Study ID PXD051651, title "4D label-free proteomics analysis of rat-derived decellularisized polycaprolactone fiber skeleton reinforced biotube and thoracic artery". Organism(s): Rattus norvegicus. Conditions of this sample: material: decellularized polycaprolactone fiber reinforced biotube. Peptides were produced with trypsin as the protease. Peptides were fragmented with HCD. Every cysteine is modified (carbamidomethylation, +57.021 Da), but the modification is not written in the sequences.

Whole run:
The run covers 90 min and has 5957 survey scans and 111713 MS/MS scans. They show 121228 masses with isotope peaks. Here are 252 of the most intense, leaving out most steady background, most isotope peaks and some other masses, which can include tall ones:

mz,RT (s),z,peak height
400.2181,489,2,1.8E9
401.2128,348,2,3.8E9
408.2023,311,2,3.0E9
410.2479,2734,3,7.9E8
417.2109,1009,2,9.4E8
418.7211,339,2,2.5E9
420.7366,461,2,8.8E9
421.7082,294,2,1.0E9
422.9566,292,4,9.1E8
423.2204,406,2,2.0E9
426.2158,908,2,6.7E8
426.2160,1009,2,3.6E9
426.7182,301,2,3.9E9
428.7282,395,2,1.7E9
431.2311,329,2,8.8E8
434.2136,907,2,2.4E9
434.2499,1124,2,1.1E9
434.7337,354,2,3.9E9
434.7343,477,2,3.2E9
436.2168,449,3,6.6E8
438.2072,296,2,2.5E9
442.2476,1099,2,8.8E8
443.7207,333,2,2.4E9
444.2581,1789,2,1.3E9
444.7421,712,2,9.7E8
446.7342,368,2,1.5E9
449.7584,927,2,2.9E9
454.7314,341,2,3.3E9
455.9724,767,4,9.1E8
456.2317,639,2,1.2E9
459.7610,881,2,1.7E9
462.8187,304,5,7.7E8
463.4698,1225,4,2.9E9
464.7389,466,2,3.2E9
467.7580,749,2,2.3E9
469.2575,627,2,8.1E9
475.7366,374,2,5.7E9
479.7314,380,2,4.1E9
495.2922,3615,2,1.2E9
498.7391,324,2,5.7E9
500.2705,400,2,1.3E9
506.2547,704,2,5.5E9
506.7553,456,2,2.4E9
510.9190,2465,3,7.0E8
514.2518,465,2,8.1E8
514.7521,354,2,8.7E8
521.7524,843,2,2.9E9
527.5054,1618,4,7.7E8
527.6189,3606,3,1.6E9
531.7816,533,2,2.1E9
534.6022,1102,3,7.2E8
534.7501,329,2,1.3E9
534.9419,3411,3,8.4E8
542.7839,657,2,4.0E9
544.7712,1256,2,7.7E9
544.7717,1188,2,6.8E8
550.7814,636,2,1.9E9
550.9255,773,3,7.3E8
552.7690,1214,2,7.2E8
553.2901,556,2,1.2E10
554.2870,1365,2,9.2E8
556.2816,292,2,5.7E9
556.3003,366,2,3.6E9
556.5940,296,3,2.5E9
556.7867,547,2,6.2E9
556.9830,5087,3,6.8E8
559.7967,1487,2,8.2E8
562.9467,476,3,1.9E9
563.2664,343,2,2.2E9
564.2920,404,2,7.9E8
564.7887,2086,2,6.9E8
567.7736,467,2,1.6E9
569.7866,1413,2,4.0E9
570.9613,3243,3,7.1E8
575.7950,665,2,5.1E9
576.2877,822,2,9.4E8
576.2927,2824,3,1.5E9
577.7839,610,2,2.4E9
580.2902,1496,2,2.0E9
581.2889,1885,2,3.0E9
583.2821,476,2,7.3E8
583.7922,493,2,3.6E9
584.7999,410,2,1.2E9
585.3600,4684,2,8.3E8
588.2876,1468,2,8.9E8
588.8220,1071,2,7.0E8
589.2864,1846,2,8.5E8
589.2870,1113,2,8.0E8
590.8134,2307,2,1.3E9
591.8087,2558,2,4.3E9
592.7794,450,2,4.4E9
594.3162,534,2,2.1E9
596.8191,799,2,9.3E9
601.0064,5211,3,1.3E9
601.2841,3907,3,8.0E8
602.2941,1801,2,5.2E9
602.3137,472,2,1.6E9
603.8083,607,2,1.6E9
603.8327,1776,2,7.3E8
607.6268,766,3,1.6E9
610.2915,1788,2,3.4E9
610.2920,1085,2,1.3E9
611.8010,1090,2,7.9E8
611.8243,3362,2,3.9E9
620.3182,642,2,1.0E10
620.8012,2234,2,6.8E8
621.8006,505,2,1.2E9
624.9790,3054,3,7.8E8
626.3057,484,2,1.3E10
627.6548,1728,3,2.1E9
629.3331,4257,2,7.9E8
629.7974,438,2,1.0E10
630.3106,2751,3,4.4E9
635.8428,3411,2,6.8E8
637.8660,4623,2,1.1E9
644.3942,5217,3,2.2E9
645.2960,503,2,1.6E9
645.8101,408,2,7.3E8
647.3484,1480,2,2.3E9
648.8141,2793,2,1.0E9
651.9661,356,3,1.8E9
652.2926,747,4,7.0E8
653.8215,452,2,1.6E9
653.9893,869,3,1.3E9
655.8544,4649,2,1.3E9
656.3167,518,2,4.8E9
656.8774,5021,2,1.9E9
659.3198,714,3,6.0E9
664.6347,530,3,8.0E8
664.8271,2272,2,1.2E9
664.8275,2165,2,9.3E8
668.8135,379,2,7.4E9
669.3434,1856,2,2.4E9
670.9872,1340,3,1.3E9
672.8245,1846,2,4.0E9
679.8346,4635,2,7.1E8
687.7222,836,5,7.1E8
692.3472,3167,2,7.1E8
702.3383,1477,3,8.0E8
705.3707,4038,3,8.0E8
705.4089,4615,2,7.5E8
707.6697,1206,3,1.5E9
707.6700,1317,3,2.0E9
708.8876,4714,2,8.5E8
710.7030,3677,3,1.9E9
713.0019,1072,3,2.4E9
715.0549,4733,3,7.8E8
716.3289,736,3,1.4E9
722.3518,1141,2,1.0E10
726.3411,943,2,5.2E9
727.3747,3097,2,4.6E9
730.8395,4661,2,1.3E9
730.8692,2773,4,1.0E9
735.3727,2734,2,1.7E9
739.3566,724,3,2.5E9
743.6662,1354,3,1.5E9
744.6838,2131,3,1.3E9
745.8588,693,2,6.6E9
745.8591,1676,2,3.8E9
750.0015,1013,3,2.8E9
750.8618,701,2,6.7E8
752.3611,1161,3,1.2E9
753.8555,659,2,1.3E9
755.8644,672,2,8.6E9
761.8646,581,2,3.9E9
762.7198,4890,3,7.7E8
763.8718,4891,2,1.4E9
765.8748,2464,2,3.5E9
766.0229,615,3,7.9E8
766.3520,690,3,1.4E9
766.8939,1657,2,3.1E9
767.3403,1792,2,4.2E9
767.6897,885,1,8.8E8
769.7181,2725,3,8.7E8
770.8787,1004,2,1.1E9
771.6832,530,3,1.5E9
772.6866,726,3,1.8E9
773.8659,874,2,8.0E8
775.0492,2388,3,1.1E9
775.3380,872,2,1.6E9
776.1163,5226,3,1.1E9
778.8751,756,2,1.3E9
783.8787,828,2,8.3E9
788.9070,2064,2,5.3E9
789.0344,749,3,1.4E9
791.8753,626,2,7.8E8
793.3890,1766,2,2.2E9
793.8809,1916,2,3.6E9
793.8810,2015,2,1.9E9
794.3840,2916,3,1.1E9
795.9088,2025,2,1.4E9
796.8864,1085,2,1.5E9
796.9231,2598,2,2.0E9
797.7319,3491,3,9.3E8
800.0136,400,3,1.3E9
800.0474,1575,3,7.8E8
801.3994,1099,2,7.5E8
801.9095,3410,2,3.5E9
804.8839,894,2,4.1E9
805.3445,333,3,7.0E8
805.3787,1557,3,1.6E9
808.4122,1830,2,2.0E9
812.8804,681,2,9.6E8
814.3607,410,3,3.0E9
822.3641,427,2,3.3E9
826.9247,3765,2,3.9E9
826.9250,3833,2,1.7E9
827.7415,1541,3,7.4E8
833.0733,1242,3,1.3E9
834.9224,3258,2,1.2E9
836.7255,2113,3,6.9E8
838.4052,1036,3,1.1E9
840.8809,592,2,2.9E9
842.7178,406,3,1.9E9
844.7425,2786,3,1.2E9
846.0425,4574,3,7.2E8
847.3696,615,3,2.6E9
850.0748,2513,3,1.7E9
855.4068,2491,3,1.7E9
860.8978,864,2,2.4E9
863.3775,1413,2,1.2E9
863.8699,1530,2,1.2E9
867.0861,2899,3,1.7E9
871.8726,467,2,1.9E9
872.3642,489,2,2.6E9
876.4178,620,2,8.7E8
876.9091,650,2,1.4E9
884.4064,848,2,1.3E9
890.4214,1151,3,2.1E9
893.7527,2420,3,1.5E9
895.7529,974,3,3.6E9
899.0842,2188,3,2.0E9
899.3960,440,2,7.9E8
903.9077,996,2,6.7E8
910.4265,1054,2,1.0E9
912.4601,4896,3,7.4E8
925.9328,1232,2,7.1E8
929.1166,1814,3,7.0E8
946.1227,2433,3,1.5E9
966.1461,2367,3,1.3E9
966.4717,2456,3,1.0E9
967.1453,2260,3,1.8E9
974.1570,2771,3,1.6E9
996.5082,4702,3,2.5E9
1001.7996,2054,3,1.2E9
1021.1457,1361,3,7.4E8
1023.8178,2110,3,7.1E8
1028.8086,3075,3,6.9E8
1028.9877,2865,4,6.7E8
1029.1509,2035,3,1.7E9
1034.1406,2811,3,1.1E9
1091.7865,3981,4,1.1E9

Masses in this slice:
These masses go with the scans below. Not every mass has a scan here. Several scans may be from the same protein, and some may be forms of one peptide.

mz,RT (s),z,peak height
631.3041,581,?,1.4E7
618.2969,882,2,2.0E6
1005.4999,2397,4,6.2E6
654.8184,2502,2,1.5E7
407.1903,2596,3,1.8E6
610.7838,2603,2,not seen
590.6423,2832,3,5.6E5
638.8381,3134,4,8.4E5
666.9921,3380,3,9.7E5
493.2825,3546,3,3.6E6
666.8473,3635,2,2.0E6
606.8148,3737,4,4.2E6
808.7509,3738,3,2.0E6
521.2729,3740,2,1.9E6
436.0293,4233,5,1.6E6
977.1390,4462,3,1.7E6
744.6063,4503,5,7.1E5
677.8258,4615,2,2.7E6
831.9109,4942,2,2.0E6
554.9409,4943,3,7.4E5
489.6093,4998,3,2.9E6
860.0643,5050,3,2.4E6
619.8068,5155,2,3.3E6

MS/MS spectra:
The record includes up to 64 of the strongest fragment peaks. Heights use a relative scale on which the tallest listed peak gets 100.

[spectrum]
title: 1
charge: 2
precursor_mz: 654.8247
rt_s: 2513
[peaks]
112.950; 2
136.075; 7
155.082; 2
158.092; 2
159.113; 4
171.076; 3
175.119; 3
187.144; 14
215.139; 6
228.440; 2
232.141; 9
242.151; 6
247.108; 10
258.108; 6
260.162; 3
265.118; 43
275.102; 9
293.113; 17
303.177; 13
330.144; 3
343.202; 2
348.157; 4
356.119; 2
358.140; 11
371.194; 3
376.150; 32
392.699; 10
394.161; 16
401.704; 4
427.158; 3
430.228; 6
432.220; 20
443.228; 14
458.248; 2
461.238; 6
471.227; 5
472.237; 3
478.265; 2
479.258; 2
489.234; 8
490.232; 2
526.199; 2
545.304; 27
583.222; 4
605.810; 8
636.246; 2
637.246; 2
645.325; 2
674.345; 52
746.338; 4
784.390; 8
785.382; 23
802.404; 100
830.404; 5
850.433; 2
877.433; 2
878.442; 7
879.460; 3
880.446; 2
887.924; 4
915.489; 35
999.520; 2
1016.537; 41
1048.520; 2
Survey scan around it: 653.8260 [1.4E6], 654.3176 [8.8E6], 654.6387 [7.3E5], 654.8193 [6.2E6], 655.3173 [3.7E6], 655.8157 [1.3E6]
Likeliest peptide: EYTIQEIEAGR
Probability: 99%
Competing matches: none
Source protein: Dysferlin (Dysf, A0A0G2K7B6)
Labelled peaks: y1 = 175.119; y2 = 232.141; y3 = 303.177; y4 = 432.220; y5 = 545.304; y6 = 674.345; y7 = 802.404; y7²⁺ = 401.704; y8 = 915.489; y8²⁺ = 458.248; y9 = 1016.537; b2 = 293.113; b3 = 394.161; b7 = 877.433; y1-NH3 = 158.092; y7-H2O = 784.390; y7-NH3 = 785.382; y7-H2O²⁺ = 392.699; b2-H2O = 275.102; b3-H2O = 376.150; b4-H2O = 489.234; b6-H2O = 746.338; a2 = 265.118; internal TI-CO = 187.144; internal TI = 215.139; internal IQ = 242.151; internal QE = 258.108; internal IQE = 371.194; internal TIQE = 472.237; imm Y = 136.075

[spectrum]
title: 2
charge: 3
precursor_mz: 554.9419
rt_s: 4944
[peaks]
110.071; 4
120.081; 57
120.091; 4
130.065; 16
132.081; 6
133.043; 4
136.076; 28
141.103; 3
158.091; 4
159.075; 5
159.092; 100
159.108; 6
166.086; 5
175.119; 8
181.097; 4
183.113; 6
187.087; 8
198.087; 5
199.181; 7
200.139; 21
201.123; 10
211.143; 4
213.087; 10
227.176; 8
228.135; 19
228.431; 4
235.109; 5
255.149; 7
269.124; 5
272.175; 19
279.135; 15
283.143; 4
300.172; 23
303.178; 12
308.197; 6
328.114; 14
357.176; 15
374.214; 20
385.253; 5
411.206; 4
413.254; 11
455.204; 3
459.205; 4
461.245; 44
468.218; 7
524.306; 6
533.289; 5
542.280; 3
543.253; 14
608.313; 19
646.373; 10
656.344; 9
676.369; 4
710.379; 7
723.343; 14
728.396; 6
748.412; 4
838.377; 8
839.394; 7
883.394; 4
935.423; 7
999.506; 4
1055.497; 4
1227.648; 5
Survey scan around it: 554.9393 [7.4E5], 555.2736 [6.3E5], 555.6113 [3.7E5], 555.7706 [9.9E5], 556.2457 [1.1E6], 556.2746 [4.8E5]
Likeliest peptide: WLLLSDPDDFSAGAR
Probability: 99%
Competing matches: none
Source protein: Dysferlin (Dysf, A0A0G2K7B6)
Labelled peaks: y1 = 175.119; y3 = 303.178; y4 = 374.214; y5 = 461.245; y6 = 608.313; y7 = 723.343; y8 = 838.377; y9 = 935.423; y9²⁺ = 468.218; b2 = 300.172; b3 = 413.254; b6 = 728.396; b9 = 1055.497; y1-NH3 = 158.091; y9-H2O²⁺ = 459.205; b6-H2O = 710.379; a2 = 272.175; a3 = 385.253; internal SA = 159.075; internal LS-H2O = 183.113; internal LL-CO = 199.181; internal LS = 201.123; internal DP = 213.087; internal LL = 227.176; internal FS = 235.109; internal DPD = 328.114; imm F = 120.081; imm W = 159.092

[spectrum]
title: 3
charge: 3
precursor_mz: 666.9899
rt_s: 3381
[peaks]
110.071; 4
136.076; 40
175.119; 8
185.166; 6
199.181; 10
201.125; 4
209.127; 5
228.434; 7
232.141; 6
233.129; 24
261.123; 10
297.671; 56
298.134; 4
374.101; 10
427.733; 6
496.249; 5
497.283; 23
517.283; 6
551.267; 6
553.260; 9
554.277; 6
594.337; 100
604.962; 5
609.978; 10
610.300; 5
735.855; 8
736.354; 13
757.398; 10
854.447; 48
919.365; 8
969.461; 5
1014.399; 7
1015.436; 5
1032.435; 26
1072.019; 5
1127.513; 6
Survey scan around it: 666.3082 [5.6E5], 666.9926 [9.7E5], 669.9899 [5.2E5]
Likeliest peptide: ILDETEDTDLPYPPPQR
Probability: 90%
Competing matches: none
Source protein: Dysferlin (Dysf, A0A0G2K7B6)
Labelled peaks: y1 = 175.119; y4 = 497.283; y5 = 594.337; y5²⁺ = 297.671; y6 = 757.398; y7 = 854.447; y7²⁺ = 427.733; y14³⁺ = 553.260; b9 = 1032.435; b5-H2O = 554.277; b10-H2O = 1127.513; a2 = 199.181; internal PY-CO = 233.129; internal PY = 261.123; imm Y = 136.076

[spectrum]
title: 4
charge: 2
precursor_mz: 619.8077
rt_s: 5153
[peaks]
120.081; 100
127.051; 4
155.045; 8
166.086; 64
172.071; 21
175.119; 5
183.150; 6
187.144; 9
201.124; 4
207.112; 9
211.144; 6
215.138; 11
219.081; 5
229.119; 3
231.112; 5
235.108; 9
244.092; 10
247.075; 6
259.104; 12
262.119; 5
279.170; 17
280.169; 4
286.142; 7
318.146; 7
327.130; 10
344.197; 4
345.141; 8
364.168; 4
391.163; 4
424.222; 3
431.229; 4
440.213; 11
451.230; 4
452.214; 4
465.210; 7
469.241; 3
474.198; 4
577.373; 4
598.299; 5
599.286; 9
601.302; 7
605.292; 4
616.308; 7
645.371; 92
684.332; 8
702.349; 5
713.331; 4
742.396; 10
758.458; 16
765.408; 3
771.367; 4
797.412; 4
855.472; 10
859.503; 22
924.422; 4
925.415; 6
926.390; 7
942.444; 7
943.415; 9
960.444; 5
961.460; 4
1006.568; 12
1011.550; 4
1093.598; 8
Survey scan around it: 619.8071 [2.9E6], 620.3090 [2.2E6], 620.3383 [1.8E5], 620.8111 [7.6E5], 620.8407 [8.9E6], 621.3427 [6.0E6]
Likeliest peptide: GNSPLFNETLF
Probability: 99%
Competing matches: none
Source protein: Dysferlin (Dysf, A0A0G2K7B6)
Labelled peaks: y1 = 166.086; y2 = 279.170; b2 = 172.071; b3 = 259.104; b5 = 469.241; b6 = 616.308; b9 = 960.444; y5-H2O = 605.292; b2-NH3 = 155.045; b5-H2O = 451.230; b5-NH3 = 452.214; b6-H2O = 598.299; b6-NH3 = 599.286; b7-NH3 = 713.331; b9-NH3 = 943.415; internal PL-CO = 183.150; internal TL-CO = 187.144; internal PL = 211.144; internal TL = 215.138; internal NE = 244.092; internal FN = 262.119; internal NET-H2O = 327.130; internal NET = 345.141; internal FNE = 391.163; internal PLFNET = 702.349; imm F = 120.081

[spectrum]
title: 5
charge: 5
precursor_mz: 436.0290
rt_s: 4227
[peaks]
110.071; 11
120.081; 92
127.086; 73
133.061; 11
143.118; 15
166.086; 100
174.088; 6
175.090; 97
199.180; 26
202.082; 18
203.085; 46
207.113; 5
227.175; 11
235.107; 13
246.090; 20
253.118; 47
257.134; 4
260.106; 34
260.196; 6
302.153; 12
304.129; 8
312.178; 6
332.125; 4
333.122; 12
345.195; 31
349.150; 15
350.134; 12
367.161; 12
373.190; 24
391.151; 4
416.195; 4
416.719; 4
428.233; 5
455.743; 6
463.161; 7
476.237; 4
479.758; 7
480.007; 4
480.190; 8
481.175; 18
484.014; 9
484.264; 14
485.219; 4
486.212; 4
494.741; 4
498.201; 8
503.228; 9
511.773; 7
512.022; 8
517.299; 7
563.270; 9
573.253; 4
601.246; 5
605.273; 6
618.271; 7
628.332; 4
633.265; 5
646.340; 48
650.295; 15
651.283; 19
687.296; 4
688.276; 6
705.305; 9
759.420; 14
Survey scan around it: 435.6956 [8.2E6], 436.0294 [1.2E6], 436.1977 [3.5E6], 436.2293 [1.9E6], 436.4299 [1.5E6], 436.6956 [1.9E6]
Likeliest peptide: DQLRPSQLLHLFCQQHR
Probability: 60%
Competing matches: none
Source protein: Dysferlin (Dysf, A0A0G2K7B6), if the peptide is right
Labelled peaks: y2 = 312.178; y7²⁺ = 494.741; y8²⁺ = 563.270; b9-H2O²⁺ = 517.299; imm H = 110.071; imm F = 120.081

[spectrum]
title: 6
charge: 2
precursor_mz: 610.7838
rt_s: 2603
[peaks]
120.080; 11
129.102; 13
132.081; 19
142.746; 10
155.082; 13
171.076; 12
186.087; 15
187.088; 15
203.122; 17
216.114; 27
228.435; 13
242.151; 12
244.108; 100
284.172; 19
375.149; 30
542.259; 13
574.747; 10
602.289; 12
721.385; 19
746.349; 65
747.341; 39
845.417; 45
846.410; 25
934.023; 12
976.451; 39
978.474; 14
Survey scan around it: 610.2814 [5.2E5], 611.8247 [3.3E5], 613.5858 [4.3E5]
Likeliest peptide: GWMVGFEEHK with an M+1 precursor
Probability: 99%
Competing matches: none
Source protein: Dysferlin (Dysf, A0A0G2K7B6)
Labelled peaks: y2 = 284.172; y4 = 542.259; y6 = 746.349; y7 = 845.417; y8 = 976.451; b2 = 244.108; b3 = 375.149; y1-H2O = 129.102; a2 = 216.114; imm F = 120.080

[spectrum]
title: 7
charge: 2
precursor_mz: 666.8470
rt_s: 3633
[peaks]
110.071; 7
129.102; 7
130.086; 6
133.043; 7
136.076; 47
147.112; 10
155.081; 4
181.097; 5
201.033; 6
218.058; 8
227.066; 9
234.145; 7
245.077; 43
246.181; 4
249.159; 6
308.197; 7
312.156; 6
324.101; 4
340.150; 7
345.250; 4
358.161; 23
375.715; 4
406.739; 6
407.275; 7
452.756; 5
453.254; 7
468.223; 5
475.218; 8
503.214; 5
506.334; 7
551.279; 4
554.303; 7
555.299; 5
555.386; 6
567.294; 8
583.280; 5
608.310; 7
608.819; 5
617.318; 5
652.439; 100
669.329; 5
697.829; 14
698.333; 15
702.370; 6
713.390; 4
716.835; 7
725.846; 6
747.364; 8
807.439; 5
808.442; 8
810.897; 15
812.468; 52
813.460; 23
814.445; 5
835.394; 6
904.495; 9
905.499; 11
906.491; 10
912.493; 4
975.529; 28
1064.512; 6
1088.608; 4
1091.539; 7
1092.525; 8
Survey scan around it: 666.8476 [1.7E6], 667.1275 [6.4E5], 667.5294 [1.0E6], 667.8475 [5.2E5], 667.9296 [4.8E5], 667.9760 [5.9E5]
Likeliest peptide: EDLYCPPIVVK
Probability: 99%
Competing matches: none
Source protein: Dysferlin (Dysf, A0A0G2K7B6)
Labelled peaks: y1 = 147.112; y2 = 246.181; y3 = 345.250; y5 = 555.386; y6 = 652.439; y7 = 812.468; y7²⁺ = 406.739; y8 = 975.529; y9 = 1088.608; b2 = 245.077; b3 = 358.161; y1-H2O = 129.102; y1-NH3 = 130.086; b2-H2O = 227.066; b3-H2O = 340.150; b4-H2O = 503.214; internal PPI = 308.197; internal YC = 324.101; internal PPIVV = 506.334; imm C(cam) = 133.043; imm Y = 136.076

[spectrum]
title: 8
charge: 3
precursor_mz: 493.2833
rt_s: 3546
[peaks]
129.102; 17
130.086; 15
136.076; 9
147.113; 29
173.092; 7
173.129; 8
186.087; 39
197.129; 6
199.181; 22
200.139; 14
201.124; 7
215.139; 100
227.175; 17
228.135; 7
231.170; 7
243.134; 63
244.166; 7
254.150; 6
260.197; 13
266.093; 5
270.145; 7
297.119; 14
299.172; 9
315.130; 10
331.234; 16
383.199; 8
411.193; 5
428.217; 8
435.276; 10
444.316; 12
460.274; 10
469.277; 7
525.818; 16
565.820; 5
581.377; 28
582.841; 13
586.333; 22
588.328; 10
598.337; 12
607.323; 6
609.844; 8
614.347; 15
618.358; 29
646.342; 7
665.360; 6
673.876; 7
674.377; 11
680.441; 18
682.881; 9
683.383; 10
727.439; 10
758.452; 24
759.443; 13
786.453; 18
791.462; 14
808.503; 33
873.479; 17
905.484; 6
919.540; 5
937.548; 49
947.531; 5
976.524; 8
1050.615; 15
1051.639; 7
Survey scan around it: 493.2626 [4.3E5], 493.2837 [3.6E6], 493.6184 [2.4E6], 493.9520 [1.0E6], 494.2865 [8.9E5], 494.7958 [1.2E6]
Likeliest peptide: LEANLEQVHLALK
Probability: 99%
Competing matches: none
Source protein: Dysferlin (Dysf, A0A0G2K7B6)
Labelled peaks: y1 = 147.113; y2 = 260.197; y3 = 331.234; y4 = 444.316; y5 = 581.377; y6 = 680.441; y7 = 808.503; y8 = 937.548; y8²⁺ = 469.277; y9²⁺ = 525.818; y10²⁺ = 582.841; y11²⁺ = 618.358; y12²⁺ = 682.881; b2 = 243.134; b4 = 428.217; y1-H2O = 129.102; y1-NH3 = 130.086; y8-H2O = 919.540; y8-H2O²⁺ = 460.274; y11-NH3²⁺ = 609.844; y12-H2O²⁺ = 673.876; a2 = 215.139; internal AN = 186.087; internal NL-CO = 200.139; internal NL = 228.135; internal EAN-H2O = 297.119; internal ANL = 299.172; internal EAN = 315.130; y12²⁺ iso1 = 683.383

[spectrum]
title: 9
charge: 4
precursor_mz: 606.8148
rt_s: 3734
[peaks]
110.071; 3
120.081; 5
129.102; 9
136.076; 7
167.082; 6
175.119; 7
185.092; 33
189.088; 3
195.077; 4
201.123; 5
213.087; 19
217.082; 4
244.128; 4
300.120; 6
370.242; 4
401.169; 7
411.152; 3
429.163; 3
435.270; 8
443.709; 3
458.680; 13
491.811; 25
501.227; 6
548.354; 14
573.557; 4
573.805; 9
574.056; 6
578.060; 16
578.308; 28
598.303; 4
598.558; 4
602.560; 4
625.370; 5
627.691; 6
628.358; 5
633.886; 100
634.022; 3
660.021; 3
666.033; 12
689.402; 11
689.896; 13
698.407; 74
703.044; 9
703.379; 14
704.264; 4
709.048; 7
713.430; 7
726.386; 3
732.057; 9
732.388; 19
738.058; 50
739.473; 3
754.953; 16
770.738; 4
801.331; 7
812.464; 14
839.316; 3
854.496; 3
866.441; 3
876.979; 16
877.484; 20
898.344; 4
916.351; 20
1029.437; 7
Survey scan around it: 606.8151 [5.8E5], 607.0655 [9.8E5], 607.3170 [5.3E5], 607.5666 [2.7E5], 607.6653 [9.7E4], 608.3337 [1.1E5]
Likeliest peptide: DPSEDKEDIEGNLLRPTGVALR
Probability: 99%
Competing matches: none
Source protein: Dysferlin (Dysf, A0A0G2K7B6)
Labelled peaks: y1 = 175.119; y7 = 713.430; y8²⁺ = 435.270; y9²⁺ = 491.811; y10²⁺ = 548.354; y12²⁺ = 633.886; y13²⁺ = 698.407; y14²⁺ = 754.953; y15²⁺ = 812.464; y16²⁺ = 876.979; y17³⁺ = 627.691; y18³⁺ = 666.033; y19³⁺ = 709.048; y20³⁺ = 738.058; y21⁴⁺ = 578.060; b2 = 213.087; b3 = 300.120; b4 = 429.163; b7 = 801.331; b7²⁺ = 401.169; b8 = 916.351; b8²⁺ = 458.680; b9 = 1029.437; y12-NH3²⁺ = 625.370; y13-H2O²⁺ = 689.402; y13-NH3²⁺ = 689.896; b2-H2O = 195.077; b4-H2O = 411.152; b8-H2O = 898.344; a2 = 185.092; prec-NH3⁴⁺ = 602.560; internal SE-CO = 189.088; internal SE = 217.082; internal DK = 244.128; y21⁴⁺ iso1 = 578.308; y16²⁺ iso1 = 877.484

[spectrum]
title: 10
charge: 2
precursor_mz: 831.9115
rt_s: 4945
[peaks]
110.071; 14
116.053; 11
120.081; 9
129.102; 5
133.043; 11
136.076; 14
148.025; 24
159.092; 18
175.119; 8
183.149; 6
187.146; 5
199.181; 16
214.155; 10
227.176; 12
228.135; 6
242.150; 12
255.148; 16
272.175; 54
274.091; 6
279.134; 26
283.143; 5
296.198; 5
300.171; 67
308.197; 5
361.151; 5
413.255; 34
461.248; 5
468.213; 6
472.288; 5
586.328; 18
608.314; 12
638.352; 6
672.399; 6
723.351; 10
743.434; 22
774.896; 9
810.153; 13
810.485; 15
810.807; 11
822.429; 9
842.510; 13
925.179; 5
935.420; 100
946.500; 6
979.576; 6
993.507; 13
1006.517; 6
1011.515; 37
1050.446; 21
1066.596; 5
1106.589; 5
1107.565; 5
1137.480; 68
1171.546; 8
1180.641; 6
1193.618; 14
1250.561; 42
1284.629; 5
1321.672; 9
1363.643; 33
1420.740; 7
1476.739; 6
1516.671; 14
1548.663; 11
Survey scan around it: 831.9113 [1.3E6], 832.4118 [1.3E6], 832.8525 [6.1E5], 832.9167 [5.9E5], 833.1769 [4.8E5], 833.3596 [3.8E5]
Same neutral mass as scan 2, at another charge and at about the same time. Recurring here: scan 2's b2, b3, y1, y5, y6, y7, y9 and y9²⁺.
Likeliest peptide: WLLLSDPDDFSAGAR
Probability: 99%
Competing matches: none
Source protein: Dysferlin (Dysf, A0A0G2K7B6)
Labelled peaks: y1 = 175.119; y5 = 461.248; y6 = 608.314; y7 = 723.351; y9 = 935.420; y9²⁺ = 468.213; y10 = 1050.446; y11 = 1137.480; y12 = 1250.561; y13 = 1363.643; y14 = 1476.739; b2 = 300.171; b3 = 413.255; a2 = 272.175; internal LL-CO = 199.181; internal LL = 227.176; imm F = 120.081; imm W = 159.092

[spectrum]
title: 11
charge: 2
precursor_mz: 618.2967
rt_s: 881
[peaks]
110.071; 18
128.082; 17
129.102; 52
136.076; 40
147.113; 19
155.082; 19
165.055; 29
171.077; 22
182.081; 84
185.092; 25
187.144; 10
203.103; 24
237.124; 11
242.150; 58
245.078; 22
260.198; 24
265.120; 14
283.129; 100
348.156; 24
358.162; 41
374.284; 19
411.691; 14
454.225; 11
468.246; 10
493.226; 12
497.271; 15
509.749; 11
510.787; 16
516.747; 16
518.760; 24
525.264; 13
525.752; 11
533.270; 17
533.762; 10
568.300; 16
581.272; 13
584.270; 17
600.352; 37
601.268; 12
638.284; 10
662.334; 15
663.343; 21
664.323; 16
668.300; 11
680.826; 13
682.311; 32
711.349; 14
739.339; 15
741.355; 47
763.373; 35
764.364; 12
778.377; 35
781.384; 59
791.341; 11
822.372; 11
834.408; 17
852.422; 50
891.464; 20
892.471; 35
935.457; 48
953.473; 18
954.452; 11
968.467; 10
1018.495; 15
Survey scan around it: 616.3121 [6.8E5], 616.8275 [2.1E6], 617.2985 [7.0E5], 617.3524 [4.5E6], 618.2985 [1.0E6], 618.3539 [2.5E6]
Likeliest peptide: LTHNDTVATTY
Probability: 99%
Competing matches: none
Source protein: Dysferlin (Dysf, A0A0G2K7B6)
Labelled peaks: y1 = 182.081; y2 = 283.129; b5 = 581.272; b6 = 682.311; b7 = 781.384; b8 = 852.422; b9 = 953.473; y2-H2O = 265.120; b7-H2O = 763.373; b7-NH3 = 764.364; b8-H2O = 834.408; b9-H2O = 935.457; b10-H2O²⁺ = 518.760; a2 = 187.144; imm H = 110.071; imm Y = 136.076

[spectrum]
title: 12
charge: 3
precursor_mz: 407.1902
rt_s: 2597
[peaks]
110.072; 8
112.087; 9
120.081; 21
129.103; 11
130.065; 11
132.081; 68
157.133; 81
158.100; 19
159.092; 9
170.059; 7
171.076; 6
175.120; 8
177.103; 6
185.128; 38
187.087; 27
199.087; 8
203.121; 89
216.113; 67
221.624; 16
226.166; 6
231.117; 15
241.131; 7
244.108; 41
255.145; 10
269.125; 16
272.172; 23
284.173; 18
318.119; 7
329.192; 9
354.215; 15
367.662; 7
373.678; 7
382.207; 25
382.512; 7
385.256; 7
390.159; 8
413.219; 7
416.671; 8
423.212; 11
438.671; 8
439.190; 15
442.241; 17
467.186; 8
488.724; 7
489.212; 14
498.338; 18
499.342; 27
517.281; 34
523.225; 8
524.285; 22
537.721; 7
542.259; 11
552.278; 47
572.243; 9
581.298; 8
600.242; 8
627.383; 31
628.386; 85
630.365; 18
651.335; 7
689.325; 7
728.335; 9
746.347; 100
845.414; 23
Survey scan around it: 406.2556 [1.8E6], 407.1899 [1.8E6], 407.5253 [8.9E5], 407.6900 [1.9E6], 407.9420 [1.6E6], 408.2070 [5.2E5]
Likeliest peptide: GWMVGFEEHK
Probability: 99%
Competing matches: none
Source protein: Dysferlin (Dysf, A0A0G2K7B6)
Labelled peaks: y2 = 284.173; y3 = 413.219; y4 = 542.259; y5 = 689.325; y6 = 746.347; y6²⁺ = 373.678; y7 = 845.414; y7²⁺ = 423.212; y8²⁺ = 488.724; b2 = 244.108; y1-H2O = 129.103; y6-H2O = 728.335; a2 = 216.113; imm H = 110.072; imm F = 120.081; imm W = 159.092

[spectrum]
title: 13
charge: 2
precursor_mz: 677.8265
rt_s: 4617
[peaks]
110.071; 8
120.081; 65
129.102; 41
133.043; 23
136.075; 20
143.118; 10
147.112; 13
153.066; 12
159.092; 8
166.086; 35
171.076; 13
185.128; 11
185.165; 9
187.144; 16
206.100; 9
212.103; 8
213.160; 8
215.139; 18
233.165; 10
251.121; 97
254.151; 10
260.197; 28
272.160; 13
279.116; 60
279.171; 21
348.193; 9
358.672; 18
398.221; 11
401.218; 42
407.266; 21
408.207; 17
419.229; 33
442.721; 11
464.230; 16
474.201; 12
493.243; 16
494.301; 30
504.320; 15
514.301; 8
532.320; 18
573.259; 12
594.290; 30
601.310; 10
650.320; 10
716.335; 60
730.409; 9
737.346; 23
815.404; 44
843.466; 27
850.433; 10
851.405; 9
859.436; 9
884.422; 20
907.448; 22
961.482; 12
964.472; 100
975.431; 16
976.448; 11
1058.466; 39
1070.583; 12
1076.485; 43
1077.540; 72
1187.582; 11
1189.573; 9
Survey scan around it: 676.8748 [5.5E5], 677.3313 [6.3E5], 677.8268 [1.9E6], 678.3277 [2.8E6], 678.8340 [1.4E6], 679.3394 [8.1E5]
Likeliest peptide: KNPNFDVCTLF
Probability: 99%
Competing matches: none
Source protein: Dysferlin (Dysf, A0A0G2K7B6)
Labelled peaks: y1 = 166.086; y2 = 279.171; b5 = 601.310; b6 = 716.335; b6²⁺ = 358.672; b7 = 815.404; b7²⁺ = 408.207; b8 = 975.431; b9 = 1076.485; b10 = 1189.573; b9-H2O = 1058.466; internal PNFD = 474.201; imm F = 120.081; imm C(cam) = 133.043

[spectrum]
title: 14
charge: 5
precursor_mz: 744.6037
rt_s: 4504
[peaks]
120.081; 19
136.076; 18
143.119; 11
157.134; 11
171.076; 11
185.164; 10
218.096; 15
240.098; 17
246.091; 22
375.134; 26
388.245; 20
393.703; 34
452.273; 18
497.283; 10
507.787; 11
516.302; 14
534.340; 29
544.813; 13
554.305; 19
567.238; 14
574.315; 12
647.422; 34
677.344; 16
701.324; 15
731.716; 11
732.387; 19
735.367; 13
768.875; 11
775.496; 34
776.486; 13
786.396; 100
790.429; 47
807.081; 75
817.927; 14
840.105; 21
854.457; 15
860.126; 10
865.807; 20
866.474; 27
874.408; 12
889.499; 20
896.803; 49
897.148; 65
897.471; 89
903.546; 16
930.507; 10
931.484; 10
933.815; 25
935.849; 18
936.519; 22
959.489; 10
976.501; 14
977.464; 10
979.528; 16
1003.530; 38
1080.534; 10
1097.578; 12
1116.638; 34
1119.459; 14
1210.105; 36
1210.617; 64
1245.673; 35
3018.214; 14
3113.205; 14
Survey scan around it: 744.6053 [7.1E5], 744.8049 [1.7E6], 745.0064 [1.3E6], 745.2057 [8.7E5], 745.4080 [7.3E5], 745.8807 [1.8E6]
Likeliest peptide: LALHVLQQQGLVPEHVESRPLYSPLQPDIEQGK
Probability: 90%
Competing matches: none
Source protein: Dysferlin (Dysf, A0A0G2K7B6)
Labelled peaks: y5 = 574.315; y7 = 786.396; y7²⁺ = 393.703; y19³⁺ = 731.716; y21²⁺ = 1210.105; y21³⁺ = 807.081; y22³⁺ = 840.105; y24³⁺ = 896.803; b5 = 534.340; b6 = 647.422; b7²⁺ = 388.245; b8 = 903.546; b8²⁺ = 452.273; b9²⁺ = 516.302; b10²⁺ = 544.813; b23³⁺ = 865.807; b25³⁺ = 935.849; b9-NH3²⁺ = 507.787; b22-H2O²⁺ = 1245.673; a2 = 157.134; prec⁴⁺ = 930.507; imm Y = 136.076; y21²⁺ iso1 = 1210.617

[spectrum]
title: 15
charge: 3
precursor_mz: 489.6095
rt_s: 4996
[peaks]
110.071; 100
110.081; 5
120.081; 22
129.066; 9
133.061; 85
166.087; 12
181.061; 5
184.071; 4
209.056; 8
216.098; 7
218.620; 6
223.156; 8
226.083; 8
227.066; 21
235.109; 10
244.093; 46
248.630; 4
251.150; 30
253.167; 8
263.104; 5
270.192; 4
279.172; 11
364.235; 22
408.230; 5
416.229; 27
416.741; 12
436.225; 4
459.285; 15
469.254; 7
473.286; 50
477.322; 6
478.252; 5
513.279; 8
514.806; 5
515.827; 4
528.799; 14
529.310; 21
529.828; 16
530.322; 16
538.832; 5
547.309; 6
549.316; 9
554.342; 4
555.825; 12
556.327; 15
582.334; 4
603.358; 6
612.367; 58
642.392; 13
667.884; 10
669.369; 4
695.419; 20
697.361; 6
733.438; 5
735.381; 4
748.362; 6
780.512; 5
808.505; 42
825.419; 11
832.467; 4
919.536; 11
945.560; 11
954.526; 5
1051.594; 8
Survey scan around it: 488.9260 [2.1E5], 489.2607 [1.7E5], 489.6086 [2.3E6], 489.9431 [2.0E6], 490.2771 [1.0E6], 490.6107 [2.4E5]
Likeliest peptide: DQLRPSQLLHLF
Probability: 99%
Competing matches: none
Source protein: Dysferlin (Dysf, A0A0G2K7B6)
Labelled peaks: y1 = 166.087; y2 = 279.172; y3 = 416.229; y4 = 529.310; y5 = 642.392; y8 = 954.526; y9²⁺ = 555.825; y10²⁺ = 612.367; b2 = 244.093; b4 = 513.279; b6 = 697.361; b7 = 825.419; b9 = 1051.594; y8-NH3²⁺ = 469.254; y9-NH3²⁺ = 547.309; y10-H2O²⁺ = 603.358; y11-NH3²⁺ = 667.884; b2-H2O = 226.083; b2-NH3 = 227.066; b4-NH3²⁺ = 248.630; a2 = 216.098; a6 = 669.369; internal LH-CO = 223.156; internal LH = 251.150; internal LR = 270.192; internal LLH = 364.235; internal LLHL = 477.322; imm H = 110.071; imm F = 120.081; y9²⁺ iso1 = 556.327

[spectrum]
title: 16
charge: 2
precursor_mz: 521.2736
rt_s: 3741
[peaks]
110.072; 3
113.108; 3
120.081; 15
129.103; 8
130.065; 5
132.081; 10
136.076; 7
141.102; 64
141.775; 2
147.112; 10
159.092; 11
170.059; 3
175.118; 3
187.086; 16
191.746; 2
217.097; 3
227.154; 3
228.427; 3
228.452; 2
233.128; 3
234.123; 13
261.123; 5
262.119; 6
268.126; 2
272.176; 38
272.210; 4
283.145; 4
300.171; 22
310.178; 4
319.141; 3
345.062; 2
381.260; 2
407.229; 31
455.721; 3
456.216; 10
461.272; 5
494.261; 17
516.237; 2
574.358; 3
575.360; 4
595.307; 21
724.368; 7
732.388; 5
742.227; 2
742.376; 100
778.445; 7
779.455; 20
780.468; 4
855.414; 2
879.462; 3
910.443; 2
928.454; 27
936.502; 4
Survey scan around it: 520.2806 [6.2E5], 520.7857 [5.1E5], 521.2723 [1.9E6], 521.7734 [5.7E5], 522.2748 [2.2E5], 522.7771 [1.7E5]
Likeliest peptide: LWFTSPYK
Probability: 99%
Competing matches: none
Source protein: Dysferlin (Dysf, A0A0G2K7B6)
Labelled peaks: y1 = 147.112; y2 = 310.178; y3 = 407.229; y4 = 494.261; y5 = 595.307; y6 = 742.376; y7 = 928.454; b2 = 300.171; y1-H2O = 129.103; y6-H2O = 724.368; y7-H2O = 910.443; y7-NH3²⁺ = 456.216; a2 = 272.176; internal PY-CO = 233.128; internal PY = 261.123; imm F = 120.081; imm Y = 136.076; imm W = 159.092

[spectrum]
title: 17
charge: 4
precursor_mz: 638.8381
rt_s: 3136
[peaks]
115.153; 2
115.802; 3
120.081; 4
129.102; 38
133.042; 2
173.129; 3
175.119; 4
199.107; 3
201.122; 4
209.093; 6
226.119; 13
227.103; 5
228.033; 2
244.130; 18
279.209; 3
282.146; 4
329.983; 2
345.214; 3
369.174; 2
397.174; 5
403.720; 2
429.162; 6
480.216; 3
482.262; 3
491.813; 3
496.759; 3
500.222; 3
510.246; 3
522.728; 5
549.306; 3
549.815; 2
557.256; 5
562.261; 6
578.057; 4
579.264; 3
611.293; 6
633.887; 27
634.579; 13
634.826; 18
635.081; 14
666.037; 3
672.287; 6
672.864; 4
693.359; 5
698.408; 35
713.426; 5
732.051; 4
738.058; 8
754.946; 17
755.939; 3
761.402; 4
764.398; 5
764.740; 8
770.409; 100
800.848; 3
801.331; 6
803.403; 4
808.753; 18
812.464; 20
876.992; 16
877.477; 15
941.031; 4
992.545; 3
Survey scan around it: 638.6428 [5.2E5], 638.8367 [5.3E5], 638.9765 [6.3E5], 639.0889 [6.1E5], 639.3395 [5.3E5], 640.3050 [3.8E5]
Against scan 9, this peptide measures about 128.09 Da heavier. The peaks in common include that scan's y12²⁺, y13²⁺, y14²⁺, y15²⁺, y16²⁺, y18³⁺, y20³⁺ and y21⁴⁺. Moved by the same mass, divided by the ion's charge: that scan's b4 to 557.256 (b5 here), b8²⁺ to 522.728 (b9²⁺ here).
Likeliest peptide: KDPSEDKEDIEGNLLRPTGVALR
Probability: 99%
Competing matches: none
Source protein: Dysferlin (Dysf, A0A0G2K7B6)
Labelled peaks: y1 = 175.119; y7 = 713.426; y9²⁺ = 491.813; y12²⁺ = 633.887; y13²⁺ = 698.408; y14²⁺ = 754.946; y15²⁺ = 812.464; y16²⁺ = 876.992; y17²⁺ = 941.031; y18³⁺ = 666.037; y20³⁺ = 738.058; y21³⁺ = 770.409; y21⁴⁺ = 578.057; y22³⁺ = 808.753; b2 = 244.130; b5 = 557.256; b6 = 672.287; b9²⁺ = 522.728; b2-H2O = 226.119; b2-NH3 = 227.103; prec-NH3⁴⁺ = 634.579; internal PT = 199.107; internal DPSE = 429.162; prec-NH3⁴⁺ iso1 = 634.826; prec-NH3⁴⁺ iso2 = 635.081

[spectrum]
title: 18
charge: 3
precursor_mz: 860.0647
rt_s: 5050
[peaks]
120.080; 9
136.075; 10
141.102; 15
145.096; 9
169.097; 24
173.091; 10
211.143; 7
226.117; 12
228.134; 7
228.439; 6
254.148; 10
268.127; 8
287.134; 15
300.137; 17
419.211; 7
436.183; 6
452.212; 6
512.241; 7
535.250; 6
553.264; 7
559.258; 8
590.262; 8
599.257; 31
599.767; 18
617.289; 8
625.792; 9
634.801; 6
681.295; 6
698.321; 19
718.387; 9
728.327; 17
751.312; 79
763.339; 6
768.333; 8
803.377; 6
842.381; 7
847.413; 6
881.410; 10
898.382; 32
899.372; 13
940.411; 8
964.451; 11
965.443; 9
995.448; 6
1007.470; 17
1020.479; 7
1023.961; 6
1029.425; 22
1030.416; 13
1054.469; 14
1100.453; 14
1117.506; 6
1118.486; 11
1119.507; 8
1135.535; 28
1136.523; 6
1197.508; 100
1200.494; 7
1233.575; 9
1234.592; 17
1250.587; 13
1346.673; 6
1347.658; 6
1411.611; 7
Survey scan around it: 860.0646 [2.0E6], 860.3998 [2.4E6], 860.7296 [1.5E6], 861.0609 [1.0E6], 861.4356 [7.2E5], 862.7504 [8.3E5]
Likeliest peptide: TANPQWNQNITLPAMFPSMCEK
Probability: 99%
Competing matches: none
Source protein: Dysferlin (Dysf, A0A0G2K7B6)
Labelled peaks: y3 = 436.183; y6 = 751.312; y7 = 898.382; y8 = 1029.425; y9 = 1100.453; y10 = 1197.508; y10²⁺ = 599.257; b2 = 173.091; b3 = 287.134; b5 = 512.241; b6 = 698.321; b8 = 940.411; b9 = 1054.469; y10-H2O²⁺ = 590.262; b6-NH3 = 681.295; b11-H2O = 1250.587; a2 = 145.096; internal PA-CO = 141.102; internal PA = 169.097; internal LP = 211.143; internal PQ = 226.117; internal NI = 228.134; internal PAM = 300.137; imm F = 120.080

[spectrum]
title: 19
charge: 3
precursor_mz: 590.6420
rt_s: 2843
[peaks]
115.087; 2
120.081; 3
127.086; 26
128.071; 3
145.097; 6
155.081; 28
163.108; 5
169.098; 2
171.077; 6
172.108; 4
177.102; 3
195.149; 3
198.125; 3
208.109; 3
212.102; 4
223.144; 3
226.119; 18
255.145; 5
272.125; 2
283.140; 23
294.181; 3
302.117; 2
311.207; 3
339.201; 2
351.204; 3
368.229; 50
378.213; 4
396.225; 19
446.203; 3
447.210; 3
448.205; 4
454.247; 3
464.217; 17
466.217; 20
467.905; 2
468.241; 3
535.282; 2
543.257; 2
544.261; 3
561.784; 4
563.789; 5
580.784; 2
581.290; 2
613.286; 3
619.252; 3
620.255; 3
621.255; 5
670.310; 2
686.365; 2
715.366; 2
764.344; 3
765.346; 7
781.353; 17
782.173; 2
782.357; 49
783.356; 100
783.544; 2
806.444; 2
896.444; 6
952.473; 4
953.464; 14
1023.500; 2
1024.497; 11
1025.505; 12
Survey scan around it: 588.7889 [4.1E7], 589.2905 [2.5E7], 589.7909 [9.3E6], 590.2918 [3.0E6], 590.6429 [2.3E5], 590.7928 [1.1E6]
Likeliest peptide: ASLCVLGPGDEAPLDKK
Probability: 60%
Competing matches: none
Source protein: Dysferlin (Dysf, A0A0G2K7B6), if the peptide is right
Labelled peaks: y10²⁺ = 535.282; y11²⁺ = 563.789; b10-H2O = 952.473

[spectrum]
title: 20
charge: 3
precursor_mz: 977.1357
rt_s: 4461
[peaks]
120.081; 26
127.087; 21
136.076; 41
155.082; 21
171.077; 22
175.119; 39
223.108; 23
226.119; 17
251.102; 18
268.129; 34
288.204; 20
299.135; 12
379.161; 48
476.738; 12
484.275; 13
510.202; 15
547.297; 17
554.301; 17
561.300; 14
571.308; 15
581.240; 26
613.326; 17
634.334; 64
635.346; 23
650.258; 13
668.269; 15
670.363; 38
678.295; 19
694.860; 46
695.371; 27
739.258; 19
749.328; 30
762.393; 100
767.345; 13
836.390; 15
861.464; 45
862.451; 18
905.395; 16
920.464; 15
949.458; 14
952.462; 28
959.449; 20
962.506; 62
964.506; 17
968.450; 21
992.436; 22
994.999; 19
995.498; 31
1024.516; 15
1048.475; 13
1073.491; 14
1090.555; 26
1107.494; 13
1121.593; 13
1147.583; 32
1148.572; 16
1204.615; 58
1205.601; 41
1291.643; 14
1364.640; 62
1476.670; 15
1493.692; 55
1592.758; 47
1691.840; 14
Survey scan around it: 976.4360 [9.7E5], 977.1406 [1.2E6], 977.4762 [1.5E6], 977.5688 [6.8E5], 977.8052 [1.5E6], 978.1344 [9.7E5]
Likeliest peptide: SYQMASVSSPSLVVECGGQTVQSCVIR
Probability: 99%
Competing matches: none
Source protein: Dysferlin (Dysf, A0A0G2K7B6)
Labelled peaks: y1 = 175.119; y2 = 288.204; y4 = 547.297; y5 = 634.334; y6 = 762.393; y7 = 861.464; y8 = 962.506; y9 = 1090.555; y10 = 1147.583; y11 = 1204.615; y12 = 1364.640; y13 = 1493.692; y14 = 1592.758; y15 = 1691.840; y18²⁺ = 994.999; b2 = 251.102; b3 = 379.161; b4 = 510.202; b5 = 581.240; b6 = 668.269; b7 = 767.345; y13-NH3 = 1476.670; b6-H2O = 650.258; b7-H2O = 749.328; b11-H2O = 1107.494; a2 = 223.108; imm Y = 136.076; y18²⁺ iso1 = 995.498

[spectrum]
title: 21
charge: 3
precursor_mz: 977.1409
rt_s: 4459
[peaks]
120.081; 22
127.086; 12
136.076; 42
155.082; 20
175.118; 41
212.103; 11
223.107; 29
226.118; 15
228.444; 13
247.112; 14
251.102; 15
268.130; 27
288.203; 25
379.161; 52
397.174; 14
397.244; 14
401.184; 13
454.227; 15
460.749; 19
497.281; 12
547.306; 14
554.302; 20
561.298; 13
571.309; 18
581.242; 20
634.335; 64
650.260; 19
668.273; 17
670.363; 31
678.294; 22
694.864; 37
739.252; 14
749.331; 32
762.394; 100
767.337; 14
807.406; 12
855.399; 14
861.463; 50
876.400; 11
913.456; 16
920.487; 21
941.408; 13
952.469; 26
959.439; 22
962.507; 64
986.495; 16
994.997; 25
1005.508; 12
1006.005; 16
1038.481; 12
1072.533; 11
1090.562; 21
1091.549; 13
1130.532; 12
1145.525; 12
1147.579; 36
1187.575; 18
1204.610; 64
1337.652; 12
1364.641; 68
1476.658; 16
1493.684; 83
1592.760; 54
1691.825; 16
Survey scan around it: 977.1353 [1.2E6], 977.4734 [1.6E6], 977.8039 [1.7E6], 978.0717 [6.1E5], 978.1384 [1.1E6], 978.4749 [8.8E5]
The same precursor as scan 20 and at about the same time. Shared peaks include that scan's y9, y10, y11, y12, y13, y14, y15 and y18²⁺.
Likeliest peptide: SYQMASVSSPSLVVECGGQTVQSCVIR
Probability: 90%
Competing matches: none
Source protein: Dysferlin (Dysf, A0A0G2K7B6)
Labelled peaks: y1 = 175.118; y2 = 288.203; y4 = 547.306; y5 = 634.335; y6 = 762.394; y7 = 861.463; y8 = 962.507; y9 = 1090.562; y10 = 1147.579; y11 = 1204.610; y12 = 1364.641; y13 = 1493.684; y14 = 1592.760; y15 = 1691.825; y18²⁺ = 994.997; b2 = 251.102; b3 = 379.161; b5 = 581.242; b6 = 668.273; b7 = 767.337; b9 = 941.408; b13 = 1337.652; y11-NH3 = 1187.575; y13-NH3 = 1476.658; y18-NH3²⁺ = 986.495; b6-H2O = 650.260; b7-H2O = 749.331; a2 = 223.107; internal PSLV = 397.244; imm Y = 136.076

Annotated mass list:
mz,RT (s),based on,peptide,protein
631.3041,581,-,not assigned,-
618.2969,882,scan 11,LTHNDTVATTY,Dysf
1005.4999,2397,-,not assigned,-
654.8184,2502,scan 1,EYTIQEIEAGR,Dysf
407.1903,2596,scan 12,GWMVGFEEHK,Dysf
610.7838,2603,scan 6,GWMVGFEEHK with an M+1 precursor,Dysf
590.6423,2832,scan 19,ASLCVLGPGDEAPLDKK (uncertain),"Dysf, if the peptide is right"
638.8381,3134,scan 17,KDPSEDKEDIEGNLLRPTGVALR,Dysf
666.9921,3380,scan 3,ILDETEDTDLPYPPPQR,Dysf
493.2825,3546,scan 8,LEANLEQVHLALK,Dysf
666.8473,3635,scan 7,EDLYCPPIVVK,Dysf
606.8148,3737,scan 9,DPSEDKEDIEGNLLRPTGVALR,Dysf
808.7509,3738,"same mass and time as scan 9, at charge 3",DPSEDKEDIEGNLLRPTGVALR,Dysf
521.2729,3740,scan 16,LWFTSPYK,Dysf
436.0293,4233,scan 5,DQLRPSQLLHLFCQQHR (uncertain),"Dysf, if the peptide is right"
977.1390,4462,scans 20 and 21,SYQMASVSSPSLVVECGGQTVQSCVIR,Dysf
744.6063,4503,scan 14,LALHVLQQQGLVPEHVESRPLYSPLQPDIEQGK,Dysf
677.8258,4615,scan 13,KNPNFDVCTLF,Dysf
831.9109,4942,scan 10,WLLLSDPDDFSAGAR,Dysf
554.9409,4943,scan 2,WLLLSDPDDFSAGAR,Dysf
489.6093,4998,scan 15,DQLRPSQLLHLF,Dysf
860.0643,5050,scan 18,TANPQWNQNITLPAMFPSMCEK,Dysf
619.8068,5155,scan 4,GNSPLFNETLF,Dysf

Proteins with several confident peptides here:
- Scans 1, 2, 3, 4, 6, 7, 8, 9, 10, 11, 12, 13, 14, 15, 16, 17, 18, 20 and 21: 16 peptides of Dysferlin (Dysf, A0A0G2K7B6). These scans cover residues 291-301, 354-368, 389-411, 471-492, 503-513, 718-730, 1331-1347, 1379-1405, 1409-1419, 1427-1437, 1748-1759, 1781-1791, 1804-1836, 1896-1905 and 2080-2087 of its 2134 residues. Scans 5 and 19 may belong here too.